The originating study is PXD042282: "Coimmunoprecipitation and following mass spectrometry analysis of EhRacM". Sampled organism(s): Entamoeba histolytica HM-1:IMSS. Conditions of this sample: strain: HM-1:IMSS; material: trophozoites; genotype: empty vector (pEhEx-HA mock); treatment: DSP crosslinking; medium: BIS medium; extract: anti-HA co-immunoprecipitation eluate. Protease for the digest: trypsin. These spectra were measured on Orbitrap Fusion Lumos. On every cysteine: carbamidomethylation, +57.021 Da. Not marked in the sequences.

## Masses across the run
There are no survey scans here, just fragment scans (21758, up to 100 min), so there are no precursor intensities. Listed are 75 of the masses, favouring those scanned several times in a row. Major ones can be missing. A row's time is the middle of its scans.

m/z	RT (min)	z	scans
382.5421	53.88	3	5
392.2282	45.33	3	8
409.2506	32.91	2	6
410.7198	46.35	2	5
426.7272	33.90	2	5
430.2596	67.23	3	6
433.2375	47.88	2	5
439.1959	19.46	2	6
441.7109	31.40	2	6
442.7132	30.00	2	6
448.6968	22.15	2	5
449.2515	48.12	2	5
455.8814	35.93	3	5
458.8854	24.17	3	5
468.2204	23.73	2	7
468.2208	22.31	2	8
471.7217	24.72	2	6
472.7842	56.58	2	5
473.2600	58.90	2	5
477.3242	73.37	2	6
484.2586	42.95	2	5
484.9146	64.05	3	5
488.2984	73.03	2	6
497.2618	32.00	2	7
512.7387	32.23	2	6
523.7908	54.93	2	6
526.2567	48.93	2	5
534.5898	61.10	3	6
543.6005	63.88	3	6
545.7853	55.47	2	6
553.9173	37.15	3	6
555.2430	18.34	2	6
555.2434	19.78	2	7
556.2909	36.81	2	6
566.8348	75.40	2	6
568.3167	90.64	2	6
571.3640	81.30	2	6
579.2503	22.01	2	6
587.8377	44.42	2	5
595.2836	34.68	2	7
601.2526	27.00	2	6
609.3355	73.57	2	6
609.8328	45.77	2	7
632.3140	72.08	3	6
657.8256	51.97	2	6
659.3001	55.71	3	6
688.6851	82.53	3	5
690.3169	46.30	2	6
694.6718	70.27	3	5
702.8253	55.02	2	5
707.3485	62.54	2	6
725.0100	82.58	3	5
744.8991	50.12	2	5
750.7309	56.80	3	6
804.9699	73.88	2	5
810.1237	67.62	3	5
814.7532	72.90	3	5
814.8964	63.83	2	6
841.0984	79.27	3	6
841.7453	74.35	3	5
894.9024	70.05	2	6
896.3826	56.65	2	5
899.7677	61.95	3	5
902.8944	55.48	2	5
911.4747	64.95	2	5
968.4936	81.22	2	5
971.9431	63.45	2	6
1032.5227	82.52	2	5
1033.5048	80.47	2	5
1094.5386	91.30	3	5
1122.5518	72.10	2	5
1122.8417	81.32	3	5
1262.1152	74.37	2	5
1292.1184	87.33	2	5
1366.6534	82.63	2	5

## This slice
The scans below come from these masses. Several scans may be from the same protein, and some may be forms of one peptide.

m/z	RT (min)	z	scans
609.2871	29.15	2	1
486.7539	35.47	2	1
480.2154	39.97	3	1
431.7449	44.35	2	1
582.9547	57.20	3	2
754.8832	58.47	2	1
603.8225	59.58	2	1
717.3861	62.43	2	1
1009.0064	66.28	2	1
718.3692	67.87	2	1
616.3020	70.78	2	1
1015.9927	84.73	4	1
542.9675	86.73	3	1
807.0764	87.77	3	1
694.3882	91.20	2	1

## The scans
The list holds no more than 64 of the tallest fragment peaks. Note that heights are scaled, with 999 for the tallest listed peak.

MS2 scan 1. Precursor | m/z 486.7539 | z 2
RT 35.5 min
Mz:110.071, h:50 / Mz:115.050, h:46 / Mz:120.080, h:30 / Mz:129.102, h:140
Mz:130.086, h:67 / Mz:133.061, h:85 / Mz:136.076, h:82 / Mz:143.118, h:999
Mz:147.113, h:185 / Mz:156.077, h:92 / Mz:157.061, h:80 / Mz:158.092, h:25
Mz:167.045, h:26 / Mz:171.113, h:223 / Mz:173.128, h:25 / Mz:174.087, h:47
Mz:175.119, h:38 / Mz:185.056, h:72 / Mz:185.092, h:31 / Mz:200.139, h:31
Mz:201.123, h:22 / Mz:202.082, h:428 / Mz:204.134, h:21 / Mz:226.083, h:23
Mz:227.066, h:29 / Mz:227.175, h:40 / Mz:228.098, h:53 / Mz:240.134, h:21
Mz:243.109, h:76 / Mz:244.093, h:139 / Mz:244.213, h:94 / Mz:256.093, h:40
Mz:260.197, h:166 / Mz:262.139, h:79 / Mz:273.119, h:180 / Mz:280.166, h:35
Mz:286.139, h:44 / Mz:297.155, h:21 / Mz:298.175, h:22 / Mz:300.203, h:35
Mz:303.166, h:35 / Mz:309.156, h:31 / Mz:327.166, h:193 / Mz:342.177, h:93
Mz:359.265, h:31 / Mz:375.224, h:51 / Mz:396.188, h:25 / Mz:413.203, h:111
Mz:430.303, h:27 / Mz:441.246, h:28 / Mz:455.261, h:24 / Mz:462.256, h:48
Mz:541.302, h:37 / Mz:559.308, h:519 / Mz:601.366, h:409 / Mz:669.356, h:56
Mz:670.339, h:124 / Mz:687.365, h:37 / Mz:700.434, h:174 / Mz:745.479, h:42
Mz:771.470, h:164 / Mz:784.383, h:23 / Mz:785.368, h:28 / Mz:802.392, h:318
Labelled peaks: y1 +K 147.113; y2 +D 262.139; y3 +L 375.224; y4 +S 462.256; y5 +P 559.308; y6 +Q 687.365; y7 +D 802.392; b2 +GI 171.113; b3 +D 286.139; y1-H2O 129.102; y1-NH3 130.086; y5-H2O 541.302; y6-H2O 669.356; y6-NH3 670.339; y7-H2O 784.383; y7-NH3 785.368; b4-H2O 396.188; a2 143.118; internal SL-CO 173.128; internal PS 185.092; internal SL 201.123; internal DQ 244.093; internal PSL-H2O 280.166; internal PSL 298.175; internal PSLD 413.203
Peptide call: GIDQPSLDK (confidence 0.99)
Likely interfering peptide: SNAVGNAVLK (2+), giving b2 202.082; y2 260.197; b3 273.119; y3 359.265; y4 430.303; y6 601.366; y7 700.434; y8 771.470

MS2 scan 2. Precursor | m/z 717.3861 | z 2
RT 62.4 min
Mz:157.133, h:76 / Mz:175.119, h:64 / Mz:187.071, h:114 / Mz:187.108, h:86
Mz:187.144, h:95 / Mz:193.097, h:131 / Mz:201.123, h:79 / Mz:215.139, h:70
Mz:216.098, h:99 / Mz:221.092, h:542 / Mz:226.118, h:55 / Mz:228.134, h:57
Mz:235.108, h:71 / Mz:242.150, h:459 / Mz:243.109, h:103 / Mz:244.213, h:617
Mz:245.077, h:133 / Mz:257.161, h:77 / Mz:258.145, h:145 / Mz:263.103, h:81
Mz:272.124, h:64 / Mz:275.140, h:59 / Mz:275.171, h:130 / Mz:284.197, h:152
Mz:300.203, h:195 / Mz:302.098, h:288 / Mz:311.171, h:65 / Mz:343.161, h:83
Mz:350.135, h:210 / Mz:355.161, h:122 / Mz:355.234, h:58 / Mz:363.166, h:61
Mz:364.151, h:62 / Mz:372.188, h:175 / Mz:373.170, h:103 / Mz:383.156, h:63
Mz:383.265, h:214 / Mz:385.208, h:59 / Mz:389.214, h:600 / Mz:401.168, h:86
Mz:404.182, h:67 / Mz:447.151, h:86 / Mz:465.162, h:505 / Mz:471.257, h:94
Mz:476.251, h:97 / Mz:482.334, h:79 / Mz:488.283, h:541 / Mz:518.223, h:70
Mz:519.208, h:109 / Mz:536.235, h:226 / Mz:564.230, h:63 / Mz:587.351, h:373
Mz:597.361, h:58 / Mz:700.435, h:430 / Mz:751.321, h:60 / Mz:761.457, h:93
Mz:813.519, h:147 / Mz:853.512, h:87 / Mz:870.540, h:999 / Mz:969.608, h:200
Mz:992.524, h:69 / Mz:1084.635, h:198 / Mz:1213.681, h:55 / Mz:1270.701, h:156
Labelled peaks: y2 +QK 275.171; y3 +N 389.214; y4 +V 488.283; y5 +V 587.351; y6 +L 700.435; y7 +L 813.519; y8 +G 870.540; y9 +V 969.608; y10 +D 1084.635; y11 +E 1213.681; y12 +G 1270.701; b2 +YG 221.092; b3 +E 350.135; b4 +D 465.162; b5 +V 564.230; y2-H2O 257.161; y2-NH3 258.145; y3-NH3 372.188; y4-NH3 471.257; y8-NH3 853.512; b4-H2O 447.151; a2 193.097; a5 536.235; internal GE 187.071; internal NQ 243.109; internal ED 245.077; internal DVG 272.124; internal GLL 284.197; internal GED 302.098; internal VGLL 383.265; internal DVGL 385.208; internal GEDV 401.168
Peptide call: YGEDVGLLVVNQK (confidence 0.99)

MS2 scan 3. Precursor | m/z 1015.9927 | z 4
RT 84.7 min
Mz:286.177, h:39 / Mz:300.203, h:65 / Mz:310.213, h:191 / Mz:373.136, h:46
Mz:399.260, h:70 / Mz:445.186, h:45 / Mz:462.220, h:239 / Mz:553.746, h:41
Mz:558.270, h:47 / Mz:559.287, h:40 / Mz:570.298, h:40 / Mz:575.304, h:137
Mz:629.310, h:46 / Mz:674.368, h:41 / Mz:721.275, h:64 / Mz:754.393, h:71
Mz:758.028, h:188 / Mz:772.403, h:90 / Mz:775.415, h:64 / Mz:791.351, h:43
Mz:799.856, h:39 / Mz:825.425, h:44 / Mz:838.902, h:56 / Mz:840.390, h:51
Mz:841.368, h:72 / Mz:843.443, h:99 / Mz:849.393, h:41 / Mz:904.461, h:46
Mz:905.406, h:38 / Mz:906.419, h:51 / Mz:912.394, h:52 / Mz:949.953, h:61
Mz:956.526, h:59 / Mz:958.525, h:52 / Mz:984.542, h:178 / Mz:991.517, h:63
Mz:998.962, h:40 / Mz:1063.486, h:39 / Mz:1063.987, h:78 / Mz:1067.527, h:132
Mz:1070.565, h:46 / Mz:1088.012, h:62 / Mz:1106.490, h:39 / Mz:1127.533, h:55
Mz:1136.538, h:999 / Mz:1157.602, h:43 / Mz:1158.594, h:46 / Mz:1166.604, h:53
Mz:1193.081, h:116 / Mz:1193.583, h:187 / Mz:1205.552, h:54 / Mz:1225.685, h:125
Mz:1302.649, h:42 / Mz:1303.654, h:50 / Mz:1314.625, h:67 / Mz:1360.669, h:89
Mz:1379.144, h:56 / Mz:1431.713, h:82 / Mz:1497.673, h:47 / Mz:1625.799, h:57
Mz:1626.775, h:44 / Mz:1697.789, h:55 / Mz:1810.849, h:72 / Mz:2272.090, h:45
Labelled peaks: y4 462.220; y5 +I 575.304; y6 +V 674.368; y7 +T 775.415; y8 +E 904.461; y9 +Y 1067.527; y10 +V 1166.604; y11 +H 1303.654; y12 +G 1360.669; y13 +A 1431.713; y15 +GH 1625.799; y17++ +CL 949.953; y19++ +FE 1088.012; y20 +P 2272.090; y20++ 1136.538; y20+++ 758.028; y21++ +I 1193.081; y23++ +NE 1314.625; y24++ +E 1379.144; b4 399.260; b5 +C 559.287; b8 +GGV 772.403; b9 +A 843.443; b10 +L 956.526; b11 +N 1070.565; b12 +S 1157.602; y20-H2O++ 1127.533; b3-H2O 310.213; b8-H2O 754.393; b9-H2O 825.425; internal TLA 286.177; internal ENE 373.136; y21++ isotope 1193.583
Peptide call: LTLACGGVALNSFENEIPFECLGHAGHVYETVIGEEK (confidence 0.99)

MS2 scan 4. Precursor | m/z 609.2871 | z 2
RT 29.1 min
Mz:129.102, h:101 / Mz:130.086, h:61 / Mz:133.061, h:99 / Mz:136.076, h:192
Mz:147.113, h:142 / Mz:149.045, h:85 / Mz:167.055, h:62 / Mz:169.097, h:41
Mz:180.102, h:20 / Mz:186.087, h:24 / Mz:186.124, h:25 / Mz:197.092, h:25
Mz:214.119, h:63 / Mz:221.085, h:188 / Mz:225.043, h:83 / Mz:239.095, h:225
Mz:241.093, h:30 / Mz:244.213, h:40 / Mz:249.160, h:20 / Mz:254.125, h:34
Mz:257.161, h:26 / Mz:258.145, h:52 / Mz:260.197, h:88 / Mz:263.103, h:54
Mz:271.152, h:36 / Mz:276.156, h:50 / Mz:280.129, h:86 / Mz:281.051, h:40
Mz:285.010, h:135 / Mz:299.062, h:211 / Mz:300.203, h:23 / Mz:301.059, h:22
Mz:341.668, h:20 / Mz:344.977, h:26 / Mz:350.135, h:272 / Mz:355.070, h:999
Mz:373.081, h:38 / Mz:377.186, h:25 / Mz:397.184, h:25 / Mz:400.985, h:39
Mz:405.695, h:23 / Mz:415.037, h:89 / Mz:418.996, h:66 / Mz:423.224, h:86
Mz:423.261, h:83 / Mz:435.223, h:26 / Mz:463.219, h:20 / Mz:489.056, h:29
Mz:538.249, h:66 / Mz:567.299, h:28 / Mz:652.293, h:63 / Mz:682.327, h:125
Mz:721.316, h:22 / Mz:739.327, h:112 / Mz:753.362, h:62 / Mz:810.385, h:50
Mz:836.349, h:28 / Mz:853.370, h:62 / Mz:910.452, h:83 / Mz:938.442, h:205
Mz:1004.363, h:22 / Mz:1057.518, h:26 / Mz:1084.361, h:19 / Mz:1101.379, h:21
Labelled peaks: y1 +N 133.061; y2 +F 280.129; b2 +NR 271.152; b6 567.299; b7 +D 682.327; b7++ 341.668; b8 +A 753.362; b8++ 377.186; b9 +G 810.385; b9++ 405.695; b10 +Q 938.442; y2-NH3 263.103; b2-NH3 254.125; b9-NH3++ 397.184; a10 910.452
Peptide call: NRPAGADAGQFN (confidence 0.99)

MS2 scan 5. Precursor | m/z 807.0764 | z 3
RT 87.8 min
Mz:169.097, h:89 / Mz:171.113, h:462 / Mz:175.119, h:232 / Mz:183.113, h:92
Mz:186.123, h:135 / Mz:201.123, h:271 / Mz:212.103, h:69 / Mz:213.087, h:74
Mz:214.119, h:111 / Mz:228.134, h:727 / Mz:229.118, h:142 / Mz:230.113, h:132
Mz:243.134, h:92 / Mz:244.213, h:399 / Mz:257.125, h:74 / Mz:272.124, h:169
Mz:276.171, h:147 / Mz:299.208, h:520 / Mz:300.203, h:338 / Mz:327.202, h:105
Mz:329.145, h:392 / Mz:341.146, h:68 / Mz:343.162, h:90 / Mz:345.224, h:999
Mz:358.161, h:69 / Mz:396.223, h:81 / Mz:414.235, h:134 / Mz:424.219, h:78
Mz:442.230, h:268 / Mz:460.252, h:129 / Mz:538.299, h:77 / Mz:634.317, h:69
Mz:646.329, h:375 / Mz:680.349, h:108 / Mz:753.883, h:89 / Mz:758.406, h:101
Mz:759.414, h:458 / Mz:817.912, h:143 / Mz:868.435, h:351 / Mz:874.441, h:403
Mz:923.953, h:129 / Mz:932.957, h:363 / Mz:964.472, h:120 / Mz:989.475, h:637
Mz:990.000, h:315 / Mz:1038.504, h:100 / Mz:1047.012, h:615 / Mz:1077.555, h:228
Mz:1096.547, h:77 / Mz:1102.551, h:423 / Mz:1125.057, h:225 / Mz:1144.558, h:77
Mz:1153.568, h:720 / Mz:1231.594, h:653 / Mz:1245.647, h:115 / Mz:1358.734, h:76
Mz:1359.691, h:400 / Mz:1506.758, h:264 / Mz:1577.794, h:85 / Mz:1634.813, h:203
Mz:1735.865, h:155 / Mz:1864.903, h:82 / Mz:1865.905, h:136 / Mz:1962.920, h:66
Labelled peaks: y1 +R 175.119; y3 +GI 345.224; y4 +D 460.252; y5 +W 646.329; y6 +I 759.414; y7 +D 874.441; y8 +D 989.475; y9 +I 1102.551; y10 +E 1231.594; y11 +K 1359.691; y11++ 680.349; y12 +F 1506.758; y12++ 753.883; y13 +A 1577.794; y14 +G 1634.813; y14++ 817.912; y15 +T 1735.865; y15++ 868.435; y16 +E 1864.903; y16++ 932.957; y18++ +DI 1047.012; y19++ +V 1096.547; y20++ +G 1125.057; y21++ +G 1153.568; b2 +IG 171.113; b3 +G 228.134; b4 +V 327.202; b5 +D 442.230; y16-H2O++ 923.953; y18-NH3++ 1038.504; y21-H2O++ 1144.558; b5-H2O 424.219; a4 299.208; a5 414.235; internal DI-CO 201.123; internal TGA-H2O 212.103; internal GGV 214.119; internal DI 229.118; internal TGA 230.113; internal IE 243.134; internal GVD 272.124; internal FK 276.171; internal GGVD 329.145; internal DIE 358.161; y16 isotope 1865.905
Peptide call: IGGVDIETGAFKEIDDIWDGIR (confidence 0.99)

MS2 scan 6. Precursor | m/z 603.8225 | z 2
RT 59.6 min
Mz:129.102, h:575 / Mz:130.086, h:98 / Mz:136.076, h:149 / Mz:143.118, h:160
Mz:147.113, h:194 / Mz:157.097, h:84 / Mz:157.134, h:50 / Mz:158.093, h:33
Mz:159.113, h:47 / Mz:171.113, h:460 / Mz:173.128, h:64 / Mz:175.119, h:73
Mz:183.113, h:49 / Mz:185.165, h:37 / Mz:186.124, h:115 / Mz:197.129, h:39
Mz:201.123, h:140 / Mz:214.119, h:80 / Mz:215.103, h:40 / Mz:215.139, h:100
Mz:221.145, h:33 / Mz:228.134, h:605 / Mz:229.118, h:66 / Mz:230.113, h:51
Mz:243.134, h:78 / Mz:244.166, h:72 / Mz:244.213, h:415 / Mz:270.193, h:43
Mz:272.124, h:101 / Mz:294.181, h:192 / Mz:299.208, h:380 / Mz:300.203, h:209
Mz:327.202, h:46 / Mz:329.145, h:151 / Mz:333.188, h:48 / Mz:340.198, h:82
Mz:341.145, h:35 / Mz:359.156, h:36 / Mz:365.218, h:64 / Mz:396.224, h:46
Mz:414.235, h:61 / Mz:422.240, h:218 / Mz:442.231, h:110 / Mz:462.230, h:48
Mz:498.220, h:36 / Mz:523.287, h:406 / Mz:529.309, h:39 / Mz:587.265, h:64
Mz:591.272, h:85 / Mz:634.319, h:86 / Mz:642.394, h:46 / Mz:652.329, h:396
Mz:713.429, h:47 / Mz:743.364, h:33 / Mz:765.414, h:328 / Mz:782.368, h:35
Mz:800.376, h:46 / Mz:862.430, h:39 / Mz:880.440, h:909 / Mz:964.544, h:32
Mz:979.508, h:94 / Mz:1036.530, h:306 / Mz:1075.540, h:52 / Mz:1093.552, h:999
Compared with scan 5, this peptide measures about 1212.58 Da lighter. The peaks in common include scan 5's b2, b3, b4 and b5. Shifted by that mass: that scan's y11 to 147.113 (y1 here), y12 to 294.181 (y2 here), y13 to 365.218 (y3 here), y14 to 422.240 (y4 here), y15 to 523.287 (y5 here).
Labelled peaks: y1 +K 147.113; y2 +F 294.181; y3 +A 365.218; y4 +G 422.240; y5 +T 523.287; y6 +E 652.329; y7 +I 765.414; y8 +D 880.440; y9 +V 979.508; y10 +G 1036.530; y11 +G 1093.552; b2 +IG 171.113; b3 +G 228.134; b4 +V 327.202; b5 +D 442.231; y1-H2O 129.102; y1-NH3 130.086; y6-H2O 634.319; y8-H2O 862.430; y11-H2O 1075.540; a2 143.118; a4 299.208; a5 414.235; internal GV 157.097; internal DI-CO 201.123; internal GGV 214.119; internal VD 215.103; internal IE-CO 215.139; internal DI 229.118; internal TGA 230.113; internal IE 243.134; internal GVD 272.124; internal GGVD 329.145; internal ETGA 359.156
Peptide call: IGGVDIETGAFK (confidence 0.99)

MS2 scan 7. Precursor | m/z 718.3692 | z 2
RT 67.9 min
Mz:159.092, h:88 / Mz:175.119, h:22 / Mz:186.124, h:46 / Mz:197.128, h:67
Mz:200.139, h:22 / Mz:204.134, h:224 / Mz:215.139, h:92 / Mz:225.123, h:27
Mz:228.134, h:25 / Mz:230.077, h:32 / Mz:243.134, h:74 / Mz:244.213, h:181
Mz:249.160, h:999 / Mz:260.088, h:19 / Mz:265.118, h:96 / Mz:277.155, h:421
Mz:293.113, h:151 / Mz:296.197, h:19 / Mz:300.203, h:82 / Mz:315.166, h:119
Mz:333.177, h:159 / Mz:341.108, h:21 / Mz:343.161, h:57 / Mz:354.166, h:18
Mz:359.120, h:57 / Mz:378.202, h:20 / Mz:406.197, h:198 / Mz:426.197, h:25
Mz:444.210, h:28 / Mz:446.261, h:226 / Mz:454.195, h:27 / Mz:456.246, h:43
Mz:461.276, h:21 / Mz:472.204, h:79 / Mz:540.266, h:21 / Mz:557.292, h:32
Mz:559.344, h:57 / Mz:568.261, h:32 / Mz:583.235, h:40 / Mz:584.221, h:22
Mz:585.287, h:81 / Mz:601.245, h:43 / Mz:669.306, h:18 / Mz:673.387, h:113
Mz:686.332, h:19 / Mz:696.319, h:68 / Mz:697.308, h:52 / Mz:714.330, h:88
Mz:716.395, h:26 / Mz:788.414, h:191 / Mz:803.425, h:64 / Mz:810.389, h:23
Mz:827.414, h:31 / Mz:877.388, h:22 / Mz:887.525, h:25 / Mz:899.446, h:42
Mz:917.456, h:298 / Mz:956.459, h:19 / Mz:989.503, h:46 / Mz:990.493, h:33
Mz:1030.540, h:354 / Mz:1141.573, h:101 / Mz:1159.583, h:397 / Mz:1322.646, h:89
Labelled peaks: y2 +GK 204.134; y3 +E 333.177; y4 +L 446.261; y5 +I 559.344; y6 +N 673.387; y7 +D 788.414; y8 +E 917.456; y9 +L 1030.540; y10 +E 1159.583; y11 +Y 1322.646; b2 +LY 277.155; b3 +E 406.197; b7 877.388; y2-H2O 186.124; y3-H2O 315.166; y8-H2O 899.446; y10-H2O 1141.573; a2 249.160; a3 378.202; internal NI-CO 200.139; internal EL-CO 215.139; internal EL-H2O 225.123; internal NI 228.134; internal DN 230.077; internal EL 243.134; internal YE-CO 265.118; internal YE 293.113; internal EDN-H2O 341.108; internal DNI 343.161; internal EDN 359.120; internal DNIL 456.246; internal LEDN 472.204
Peptide call: LYELEDNILEGK (confidence 0.99)

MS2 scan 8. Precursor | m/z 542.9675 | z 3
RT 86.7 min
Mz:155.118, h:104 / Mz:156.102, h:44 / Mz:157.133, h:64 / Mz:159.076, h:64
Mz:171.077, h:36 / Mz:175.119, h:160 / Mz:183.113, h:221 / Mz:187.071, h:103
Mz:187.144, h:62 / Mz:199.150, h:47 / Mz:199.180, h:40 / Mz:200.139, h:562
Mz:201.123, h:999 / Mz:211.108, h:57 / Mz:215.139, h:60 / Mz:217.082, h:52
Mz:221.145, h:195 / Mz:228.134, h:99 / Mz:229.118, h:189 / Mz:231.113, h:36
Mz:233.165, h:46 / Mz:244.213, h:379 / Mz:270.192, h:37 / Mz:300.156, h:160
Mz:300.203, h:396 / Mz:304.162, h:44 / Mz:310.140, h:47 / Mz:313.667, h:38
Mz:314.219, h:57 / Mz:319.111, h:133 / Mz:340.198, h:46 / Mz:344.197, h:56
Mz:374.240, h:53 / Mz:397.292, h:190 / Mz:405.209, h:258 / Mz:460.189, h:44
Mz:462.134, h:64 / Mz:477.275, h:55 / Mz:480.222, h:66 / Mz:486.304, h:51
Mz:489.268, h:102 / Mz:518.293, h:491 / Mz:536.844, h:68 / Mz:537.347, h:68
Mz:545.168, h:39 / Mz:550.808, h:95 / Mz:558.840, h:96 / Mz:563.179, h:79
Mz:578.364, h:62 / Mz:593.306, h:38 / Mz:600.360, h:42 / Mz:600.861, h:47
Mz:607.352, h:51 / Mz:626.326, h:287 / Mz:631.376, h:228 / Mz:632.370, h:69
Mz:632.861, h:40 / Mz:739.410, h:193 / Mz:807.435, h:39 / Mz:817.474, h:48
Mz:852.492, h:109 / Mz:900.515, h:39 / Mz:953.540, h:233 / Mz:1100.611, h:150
Labelled peaks: y3 +NLK 374.240; y4 +D 489.268; y5 +H 626.326; y5++ 313.667; y6 +I 739.410; y7 +L 852.492; y8 +T 953.540; y8++ 477.275; y9 +F 1100.611; y9++ 550.808; y10++ +L 607.352; b2 +NL 228.134; b2-NH3 211.108; a2 200.139; internal LDA 300.156; internal IHDN 480.222
Peptide call: NLDALFTLIHDNLK (confidence 0.99)

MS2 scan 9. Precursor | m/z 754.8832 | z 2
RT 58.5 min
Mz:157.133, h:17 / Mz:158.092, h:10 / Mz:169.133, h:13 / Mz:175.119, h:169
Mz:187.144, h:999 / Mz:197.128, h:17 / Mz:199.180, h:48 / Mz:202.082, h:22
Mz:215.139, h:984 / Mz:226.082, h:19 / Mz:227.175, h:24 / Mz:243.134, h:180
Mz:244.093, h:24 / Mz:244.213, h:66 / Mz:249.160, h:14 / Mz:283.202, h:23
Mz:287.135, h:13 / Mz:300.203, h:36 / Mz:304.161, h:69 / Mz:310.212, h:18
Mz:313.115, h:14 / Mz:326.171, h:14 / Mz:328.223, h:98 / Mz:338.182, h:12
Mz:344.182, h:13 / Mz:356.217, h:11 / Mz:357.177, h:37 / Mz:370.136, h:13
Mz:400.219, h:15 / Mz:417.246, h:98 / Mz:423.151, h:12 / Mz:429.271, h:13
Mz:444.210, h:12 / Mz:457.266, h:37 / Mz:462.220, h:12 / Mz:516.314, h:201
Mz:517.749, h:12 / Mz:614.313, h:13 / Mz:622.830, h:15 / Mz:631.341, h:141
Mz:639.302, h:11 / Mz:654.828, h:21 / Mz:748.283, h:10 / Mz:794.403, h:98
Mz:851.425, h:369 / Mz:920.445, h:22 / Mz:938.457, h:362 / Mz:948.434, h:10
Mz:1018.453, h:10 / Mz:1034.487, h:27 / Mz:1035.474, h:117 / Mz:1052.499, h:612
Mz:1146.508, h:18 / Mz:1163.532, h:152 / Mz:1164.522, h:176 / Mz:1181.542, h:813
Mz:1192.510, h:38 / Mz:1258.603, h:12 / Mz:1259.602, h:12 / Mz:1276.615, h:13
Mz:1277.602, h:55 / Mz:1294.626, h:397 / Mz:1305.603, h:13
Labelled peaks: y1 +R 175.119; y2 +E 304.161; y3 +I 417.246; y4 +V 516.314; y5 +D 631.341; y6 +Y 794.403; y7 +G 851.425; y8 +S 938.457; y9 +N 1052.499; y10 +E 1181.542; y11 +I 1294.626; b2 +TL 215.139; b3 +I 328.223; b4 +E 457.266; y1-NH3 158.092; y2-NH3 287.135; y3-NH3 400.219; y5-NH3 614.313; y8-H2O 920.445; y9-H2O 1034.487; y9-NH3 1035.474; y9-H2O++ 517.749; y10-H2O 1163.532; y10-NH3 1164.522; y11-H2O 1276.615; y11-NH3 1277.602; y11-NH3++ 639.302; b2-H2O 197.128; b3-H2O 310.212; a2 187.144; a4 429.271; internal LI-CO 199.180; internal NS 202.082; internal EN-H2O 226.082; internal LI 227.175; internal IE 243.134; internal EN 244.093; internal LIE 356.217; internal IEN 357.177; internal SGYD 423.151; internal IENS 444.210
Peptide call: TLIENSGYDVIER (confidence 0.99)

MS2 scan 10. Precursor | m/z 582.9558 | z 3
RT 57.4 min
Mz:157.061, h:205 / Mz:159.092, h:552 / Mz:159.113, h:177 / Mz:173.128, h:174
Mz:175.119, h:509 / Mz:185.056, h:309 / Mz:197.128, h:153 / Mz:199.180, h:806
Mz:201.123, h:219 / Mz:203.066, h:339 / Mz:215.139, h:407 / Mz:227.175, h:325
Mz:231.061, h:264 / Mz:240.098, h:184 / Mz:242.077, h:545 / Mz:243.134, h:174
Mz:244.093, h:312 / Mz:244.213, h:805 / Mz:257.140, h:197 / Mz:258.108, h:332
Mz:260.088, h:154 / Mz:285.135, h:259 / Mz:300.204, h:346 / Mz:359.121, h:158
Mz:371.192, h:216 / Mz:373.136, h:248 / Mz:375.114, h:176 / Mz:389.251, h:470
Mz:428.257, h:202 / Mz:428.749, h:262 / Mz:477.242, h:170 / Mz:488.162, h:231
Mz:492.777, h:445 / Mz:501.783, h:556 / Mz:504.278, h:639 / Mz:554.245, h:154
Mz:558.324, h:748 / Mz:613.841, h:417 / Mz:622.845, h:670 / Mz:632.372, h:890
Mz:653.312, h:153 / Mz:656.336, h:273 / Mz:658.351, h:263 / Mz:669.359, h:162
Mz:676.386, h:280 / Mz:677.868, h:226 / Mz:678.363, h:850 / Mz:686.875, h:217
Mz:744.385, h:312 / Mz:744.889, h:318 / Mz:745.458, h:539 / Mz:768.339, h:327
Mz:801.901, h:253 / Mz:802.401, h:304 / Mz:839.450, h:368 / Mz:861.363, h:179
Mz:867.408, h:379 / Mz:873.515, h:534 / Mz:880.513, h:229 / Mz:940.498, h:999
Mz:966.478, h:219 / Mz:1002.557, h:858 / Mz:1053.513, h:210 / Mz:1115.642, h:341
Labelled peaks: y1 +R 175.119; y3 +TI 389.251; y4 +D 504.278; y5 +K 632.372; y6 +I 745.458; y7 +Q 873.515; y8 +E 1002.557; y8++ 501.783; y9 +I 1115.642; y9++ 558.324; y10++ +E 622.845; y11++ +Q 686.875; y12++ +D 744.385; y13++ +D 801.901; b3 +GSD 260.088; b4 +D 375.114; y7-H2O++ 428.257; y7-NH3++ 428.749; y8-H2O++ 492.777; y10-H2O++ 613.841; y11-H2O++ 677.868; y11-NH3++ 678.363; b3-H2O 242.077; internal SD-H2O 185.056; internal TI-H2O 197.128; internal SD 203.066; internal TI 215.139; internal DD 231.061; internal QE-H2O 240.098; internal EI 243.134; internal DQ 244.093; internal QE 258.108; internal DDQ 359.121; internal QEI 371.192; internal DQE 373.136; internal DDQE 488.162; y12++ isotope 744.889; y13++ isotope 802.401
Peptide call: GSDDQEIEQIKDTIR (confidence 0.99)

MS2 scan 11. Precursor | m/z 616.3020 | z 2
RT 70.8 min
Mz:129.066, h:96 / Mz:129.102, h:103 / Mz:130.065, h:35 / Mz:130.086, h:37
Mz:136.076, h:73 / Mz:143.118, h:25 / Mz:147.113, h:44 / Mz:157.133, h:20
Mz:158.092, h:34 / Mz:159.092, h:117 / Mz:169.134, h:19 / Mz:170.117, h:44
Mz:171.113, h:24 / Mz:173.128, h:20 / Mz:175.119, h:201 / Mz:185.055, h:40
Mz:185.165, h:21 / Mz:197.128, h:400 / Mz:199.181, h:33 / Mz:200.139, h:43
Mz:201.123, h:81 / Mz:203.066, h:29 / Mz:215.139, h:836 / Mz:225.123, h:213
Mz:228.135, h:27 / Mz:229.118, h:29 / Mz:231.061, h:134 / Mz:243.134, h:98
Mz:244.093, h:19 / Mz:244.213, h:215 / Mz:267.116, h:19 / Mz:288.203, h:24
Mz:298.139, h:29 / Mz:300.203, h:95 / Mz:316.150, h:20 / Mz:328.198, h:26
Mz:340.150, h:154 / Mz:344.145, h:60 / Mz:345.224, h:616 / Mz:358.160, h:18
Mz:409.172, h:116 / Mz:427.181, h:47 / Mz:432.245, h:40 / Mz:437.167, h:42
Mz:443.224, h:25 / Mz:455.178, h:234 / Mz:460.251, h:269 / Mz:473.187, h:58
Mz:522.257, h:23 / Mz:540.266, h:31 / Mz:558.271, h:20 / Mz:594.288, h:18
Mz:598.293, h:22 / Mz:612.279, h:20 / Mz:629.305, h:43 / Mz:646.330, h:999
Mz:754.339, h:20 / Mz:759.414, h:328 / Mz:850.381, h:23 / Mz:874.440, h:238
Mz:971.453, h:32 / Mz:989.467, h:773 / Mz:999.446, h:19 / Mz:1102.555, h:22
Against scan 5, this peptide measures about 1187.62 Da lighter. Shared peaks include that scan's y1, y3, y4, y5, y6, y7, y8 and y9.
Labelled peaks: y1 +R 175.119; y2 +I 288.203; y3 +G 345.224; y4 +D 460.251; y5 +W 646.330; y6 +I 759.414; y7 +D 874.440; y8 +D 989.467; y9 +I 1102.555; b2 +EI 243.134; b3 +D 358.160; b4 +D 473.187; y1-NH3 158.092; y3-NH3 328.198; y4-NH3 443.224; y5-NH3 629.305; y8-H2O 971.453; b2-H2O 225.123; b3-H2O 340.150; b4-H2O 455.178; b6-H2O 754.339; a2 215.139; internal GI-CO 143.118; internal GI 171.113; internal ID-CO 201.123; internal DD-CO 203.066; internal ID 229.118; internal DD 231.061; internal IDD 344.145; immonium W 159.092
Peptide call: EIDDIWDGIR (confidence 0.99)

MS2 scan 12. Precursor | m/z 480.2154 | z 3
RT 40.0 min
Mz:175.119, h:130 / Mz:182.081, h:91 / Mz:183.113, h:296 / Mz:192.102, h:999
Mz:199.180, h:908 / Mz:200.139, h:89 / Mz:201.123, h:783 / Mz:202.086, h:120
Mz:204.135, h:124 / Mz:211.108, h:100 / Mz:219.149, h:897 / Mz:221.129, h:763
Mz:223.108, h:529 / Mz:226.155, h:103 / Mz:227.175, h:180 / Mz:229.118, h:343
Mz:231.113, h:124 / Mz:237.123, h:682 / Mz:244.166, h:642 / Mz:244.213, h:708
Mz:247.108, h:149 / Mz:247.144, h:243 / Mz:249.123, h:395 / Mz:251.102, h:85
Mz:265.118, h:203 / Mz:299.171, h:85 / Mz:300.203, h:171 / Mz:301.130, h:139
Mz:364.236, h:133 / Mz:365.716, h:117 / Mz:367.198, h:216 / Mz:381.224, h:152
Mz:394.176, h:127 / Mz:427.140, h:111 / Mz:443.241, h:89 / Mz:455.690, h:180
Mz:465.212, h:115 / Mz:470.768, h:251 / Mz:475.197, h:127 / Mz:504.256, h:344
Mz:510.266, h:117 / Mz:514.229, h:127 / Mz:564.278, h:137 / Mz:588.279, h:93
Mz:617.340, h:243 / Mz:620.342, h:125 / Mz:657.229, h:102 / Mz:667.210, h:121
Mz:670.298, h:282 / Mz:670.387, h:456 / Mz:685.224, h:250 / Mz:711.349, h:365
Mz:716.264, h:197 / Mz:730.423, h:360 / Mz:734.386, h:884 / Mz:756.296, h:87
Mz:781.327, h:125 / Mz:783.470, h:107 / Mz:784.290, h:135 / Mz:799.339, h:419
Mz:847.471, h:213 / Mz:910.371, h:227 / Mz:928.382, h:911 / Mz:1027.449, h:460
Labelled peaks: y2 +PK 244.166; y3 +H 381.224; y4 +E 510.266; y5 +C 670.298; y6 +E 799.339; y7 +E 928.382; y8 +V 1027.449; y8++ 514.229; b2 +YT 265.118; y2-H2O 226.155; y6-H2O 781.327; y7-H2O 910.371; y7-H2O++ 455.690; b2-H2O 247.108; b3-H2O 394.176; a2 237.123; internal CEH 427.140
Peptide call: YTFVEECEHPK (confidence 0.99)
Likely interfering peptide: EVLLHYGK (2+), giving y2 204.135; b2 229.118; y3 367.198; y4 504.256; y5 617.340; y6 730.423

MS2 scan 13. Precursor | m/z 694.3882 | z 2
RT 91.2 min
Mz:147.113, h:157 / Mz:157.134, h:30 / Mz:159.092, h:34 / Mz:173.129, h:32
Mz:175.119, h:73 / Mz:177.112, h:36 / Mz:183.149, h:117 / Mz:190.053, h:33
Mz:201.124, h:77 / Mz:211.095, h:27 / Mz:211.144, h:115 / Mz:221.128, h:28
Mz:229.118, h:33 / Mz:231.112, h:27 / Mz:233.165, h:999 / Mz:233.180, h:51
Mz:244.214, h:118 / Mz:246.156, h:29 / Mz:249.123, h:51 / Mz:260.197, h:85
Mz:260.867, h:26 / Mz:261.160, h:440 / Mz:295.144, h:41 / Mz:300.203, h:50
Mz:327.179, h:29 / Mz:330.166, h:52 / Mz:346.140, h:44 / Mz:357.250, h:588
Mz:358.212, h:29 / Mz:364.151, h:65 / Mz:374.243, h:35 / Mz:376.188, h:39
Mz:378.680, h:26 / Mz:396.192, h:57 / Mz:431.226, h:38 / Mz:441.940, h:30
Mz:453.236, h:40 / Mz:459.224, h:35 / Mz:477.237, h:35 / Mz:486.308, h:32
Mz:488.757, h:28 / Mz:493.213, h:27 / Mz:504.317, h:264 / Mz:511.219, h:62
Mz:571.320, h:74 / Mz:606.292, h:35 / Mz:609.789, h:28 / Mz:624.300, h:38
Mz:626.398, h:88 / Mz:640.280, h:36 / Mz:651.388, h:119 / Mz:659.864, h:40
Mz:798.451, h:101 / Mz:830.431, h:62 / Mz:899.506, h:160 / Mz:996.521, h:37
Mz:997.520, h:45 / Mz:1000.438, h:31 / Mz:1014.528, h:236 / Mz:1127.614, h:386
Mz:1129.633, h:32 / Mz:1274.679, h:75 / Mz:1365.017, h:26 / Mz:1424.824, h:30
Labelled peaks: y1 +K 147.113; y2 +I 260.197; y3 +P 357.250; y4 +F 504.317; y5 +F 651.388; y6 +F 798.451; y7 +T 899.506; y8 +D 1014.528; y9 +L 1127.614; y10 +F 1274.679; b2 +LF 261.160; b3 +L 374.243; y4-H2O 486.308; y8-H2O 996.521; a2 233.165; internal PI-CO 183.149; internal LD-CO 201.124; internal PI 211.144; internal TF-CO 221.128; internal LD 229.118; internal TF-H2O 231.112; internal TF 249.123; internal FF 295.144; internal LDT 330.166; internal DTF-H2O 346.140; internal FPI 358.212; internal DTF 364.151; internal FLD 376.188; internal TFF 396.192; internal FLDT 477.237; internal DTFF 511.219; y8-H2O isotope 997.520
Peptide call: LFLDTFFFPIK (confidence 0.99)

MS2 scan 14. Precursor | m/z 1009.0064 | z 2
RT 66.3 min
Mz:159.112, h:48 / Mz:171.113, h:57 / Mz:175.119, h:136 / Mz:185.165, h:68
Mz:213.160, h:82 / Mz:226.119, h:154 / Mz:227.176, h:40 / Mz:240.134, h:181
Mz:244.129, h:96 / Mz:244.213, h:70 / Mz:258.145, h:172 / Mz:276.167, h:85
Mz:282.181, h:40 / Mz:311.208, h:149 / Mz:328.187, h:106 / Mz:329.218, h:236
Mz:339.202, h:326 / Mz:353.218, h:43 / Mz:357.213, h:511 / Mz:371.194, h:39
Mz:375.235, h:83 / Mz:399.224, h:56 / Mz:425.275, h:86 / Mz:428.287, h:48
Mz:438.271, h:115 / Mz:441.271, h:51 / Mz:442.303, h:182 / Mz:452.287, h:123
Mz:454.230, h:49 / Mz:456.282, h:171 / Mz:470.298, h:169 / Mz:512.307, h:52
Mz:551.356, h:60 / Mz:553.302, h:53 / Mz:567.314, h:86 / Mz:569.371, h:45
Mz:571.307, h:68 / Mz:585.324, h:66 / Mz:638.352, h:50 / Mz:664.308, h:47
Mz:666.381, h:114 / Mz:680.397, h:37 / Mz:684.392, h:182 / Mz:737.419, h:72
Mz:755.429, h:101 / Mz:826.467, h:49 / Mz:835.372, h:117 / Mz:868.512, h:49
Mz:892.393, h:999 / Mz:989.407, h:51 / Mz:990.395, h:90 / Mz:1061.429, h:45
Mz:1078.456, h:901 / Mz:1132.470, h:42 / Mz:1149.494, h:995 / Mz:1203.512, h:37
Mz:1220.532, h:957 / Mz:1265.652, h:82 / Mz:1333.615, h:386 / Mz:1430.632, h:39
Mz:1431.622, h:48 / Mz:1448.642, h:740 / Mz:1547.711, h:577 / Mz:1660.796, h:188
Labelled peaks: y1 +R 175.119; y2 +T 276.167; y3 +V 375.235; y5 +CE 664.308; y7 +GN 835.372; y8 +G 892.393; b2 +IG 171.113; b3 +S 258.145; b4 +V 357.213; b5 +I 470.298; b6 +V 569.371; b7 +D 684.392; b9 +LA 868.512; y9-NH3 989.407; y14-NH3 1430.632; b3-H2O 240.134; b4-H2O 339.202; b5-H2O 452.287; b6-H2O 551.356; b7-H2O 666.381; a4 329.218; a5 442.303; internal GSV-H2O 226.119; internal GSV 244.129; internal IVD 328.187; internal DLAA 371.194; internal VDLA 399.224; internal IVDL 441.271
Peptide call: IGSVIVDLAAANGGNCEVTR with an M+1 precursor (confidence 0.90)

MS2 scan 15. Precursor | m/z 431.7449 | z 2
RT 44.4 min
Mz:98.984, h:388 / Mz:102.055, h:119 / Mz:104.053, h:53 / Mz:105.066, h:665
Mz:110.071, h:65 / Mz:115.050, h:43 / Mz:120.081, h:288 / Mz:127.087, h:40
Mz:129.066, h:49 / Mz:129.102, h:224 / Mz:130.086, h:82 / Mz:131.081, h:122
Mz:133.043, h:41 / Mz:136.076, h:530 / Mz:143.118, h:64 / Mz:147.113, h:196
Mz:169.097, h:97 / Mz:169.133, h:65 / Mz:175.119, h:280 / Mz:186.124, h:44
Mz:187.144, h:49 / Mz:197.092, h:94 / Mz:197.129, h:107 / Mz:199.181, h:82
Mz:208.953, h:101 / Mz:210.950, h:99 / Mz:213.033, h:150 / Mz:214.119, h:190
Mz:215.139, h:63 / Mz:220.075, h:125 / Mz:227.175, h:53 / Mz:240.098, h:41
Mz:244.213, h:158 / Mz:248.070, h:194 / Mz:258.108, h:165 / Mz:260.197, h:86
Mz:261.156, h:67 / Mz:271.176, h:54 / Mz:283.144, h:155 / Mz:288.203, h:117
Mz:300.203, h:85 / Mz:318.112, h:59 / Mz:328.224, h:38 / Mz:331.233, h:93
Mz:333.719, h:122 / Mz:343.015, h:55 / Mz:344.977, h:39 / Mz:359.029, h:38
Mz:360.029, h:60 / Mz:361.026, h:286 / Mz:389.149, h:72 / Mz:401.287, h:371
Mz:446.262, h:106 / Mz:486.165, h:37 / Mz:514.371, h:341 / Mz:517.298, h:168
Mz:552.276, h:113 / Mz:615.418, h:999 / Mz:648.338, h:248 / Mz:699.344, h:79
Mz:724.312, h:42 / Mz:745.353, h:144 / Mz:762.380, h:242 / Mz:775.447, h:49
Labelled peaks: y1 +R 175.119; y2 +I 288.203; y3 +L 401.287; y4 +I 514.371; y5 +T 615.418; y6 +C 775.447; b2 +SC 248.070; y2-NH3 271.176; a2 220.075; internal TIL 328.224; immonium C(cam) 133.043
Peptide call: SCTILIR (confidence 0.99)
Likely interfering peptide: VNMADALK (2+), giving y1 147.113; b2 214.119; y2 260.197; y3 331.233; y4 446.262; y5 517.298; y6 648.338; y7 762.380

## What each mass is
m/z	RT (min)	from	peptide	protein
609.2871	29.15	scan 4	NRPAGADAGQFN	Chaperonin-containing TCP-1, zeta subunit, putative (C4LVW6)
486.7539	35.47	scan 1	GIDQPSLDK	Chaperonin-containing TCP-1, zeta subunit, putative (C4LVW6)
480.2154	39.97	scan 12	YTFVEECEHPK	Chaperonin-containing TCP-1, zeta subunit, putative (C4LVW6)
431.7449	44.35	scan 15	SCTILIR	Chaperonin-containing TCP-1, zeta subunit, putative (C4LVW6)
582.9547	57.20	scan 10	GSDDQEIEQIKDTIR	Chaperonin-containing TCP-1, zeta subunit, putative (C4LVW6)
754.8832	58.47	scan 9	TLIENSGYDVIER	Chaperonin-containing TCP-1, zeta subunit, putative (C4LVW6)
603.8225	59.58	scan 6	IGGVDIETGAFK	Chaperonin-containing TCP-1, zeta subunit, putative (C4LVW6)
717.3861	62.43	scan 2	YGEDVGLLVVNQK	Chaperonin-containing TCP-1, zeta subunit, putative (C4LVW6)
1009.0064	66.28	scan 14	IGSVIVDLAAANGGNCEVTR with an M+1 precursor	proton-translocating NAD(P)(+) transhydrogenase (A0A8U0WPM4)
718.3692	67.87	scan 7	LYELEDNILEGK	Chaperonin-containing TCP-1, zeta subunit, putative (C4LVW6)
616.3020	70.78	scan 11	EIDDIWDGIR	Chaperonin-containing TCP-1, zeta subunit, putative (C4LVW6)
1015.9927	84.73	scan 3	LTLACGGVALNSFENEIPFECLGHAGHVYETVIGEEK	Chaperonin-containing TCP-1, zeta subunit, putative (C4LVW6)
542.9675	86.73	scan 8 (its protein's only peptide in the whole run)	NLDALFTLIHDNLK	RWD domain-containing protein (C4M533) (rests on one peptide)
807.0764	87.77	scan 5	IGGVDIETGAFKEIDDIWDGIR	Chaperonin-containing TCP-1, zeta subunit, putative (C4LVW6)
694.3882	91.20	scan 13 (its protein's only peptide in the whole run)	LFLDTFFFPIK	Phosphatidylinositol 3-kinase, putative (C4LXN9) (rests on one peptide)

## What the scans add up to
- Scans 1, 2, 3, 4, 5, 6, 7, 9, 10, 11, 12 and 15: 12 peptides of Chaperonin-containing TCP-1, zeta subunit, putative (EHI_125800, C4LVW6). These scans cover residues 285-306, 326-395, 453-499 and 529-540 of its 540 residues.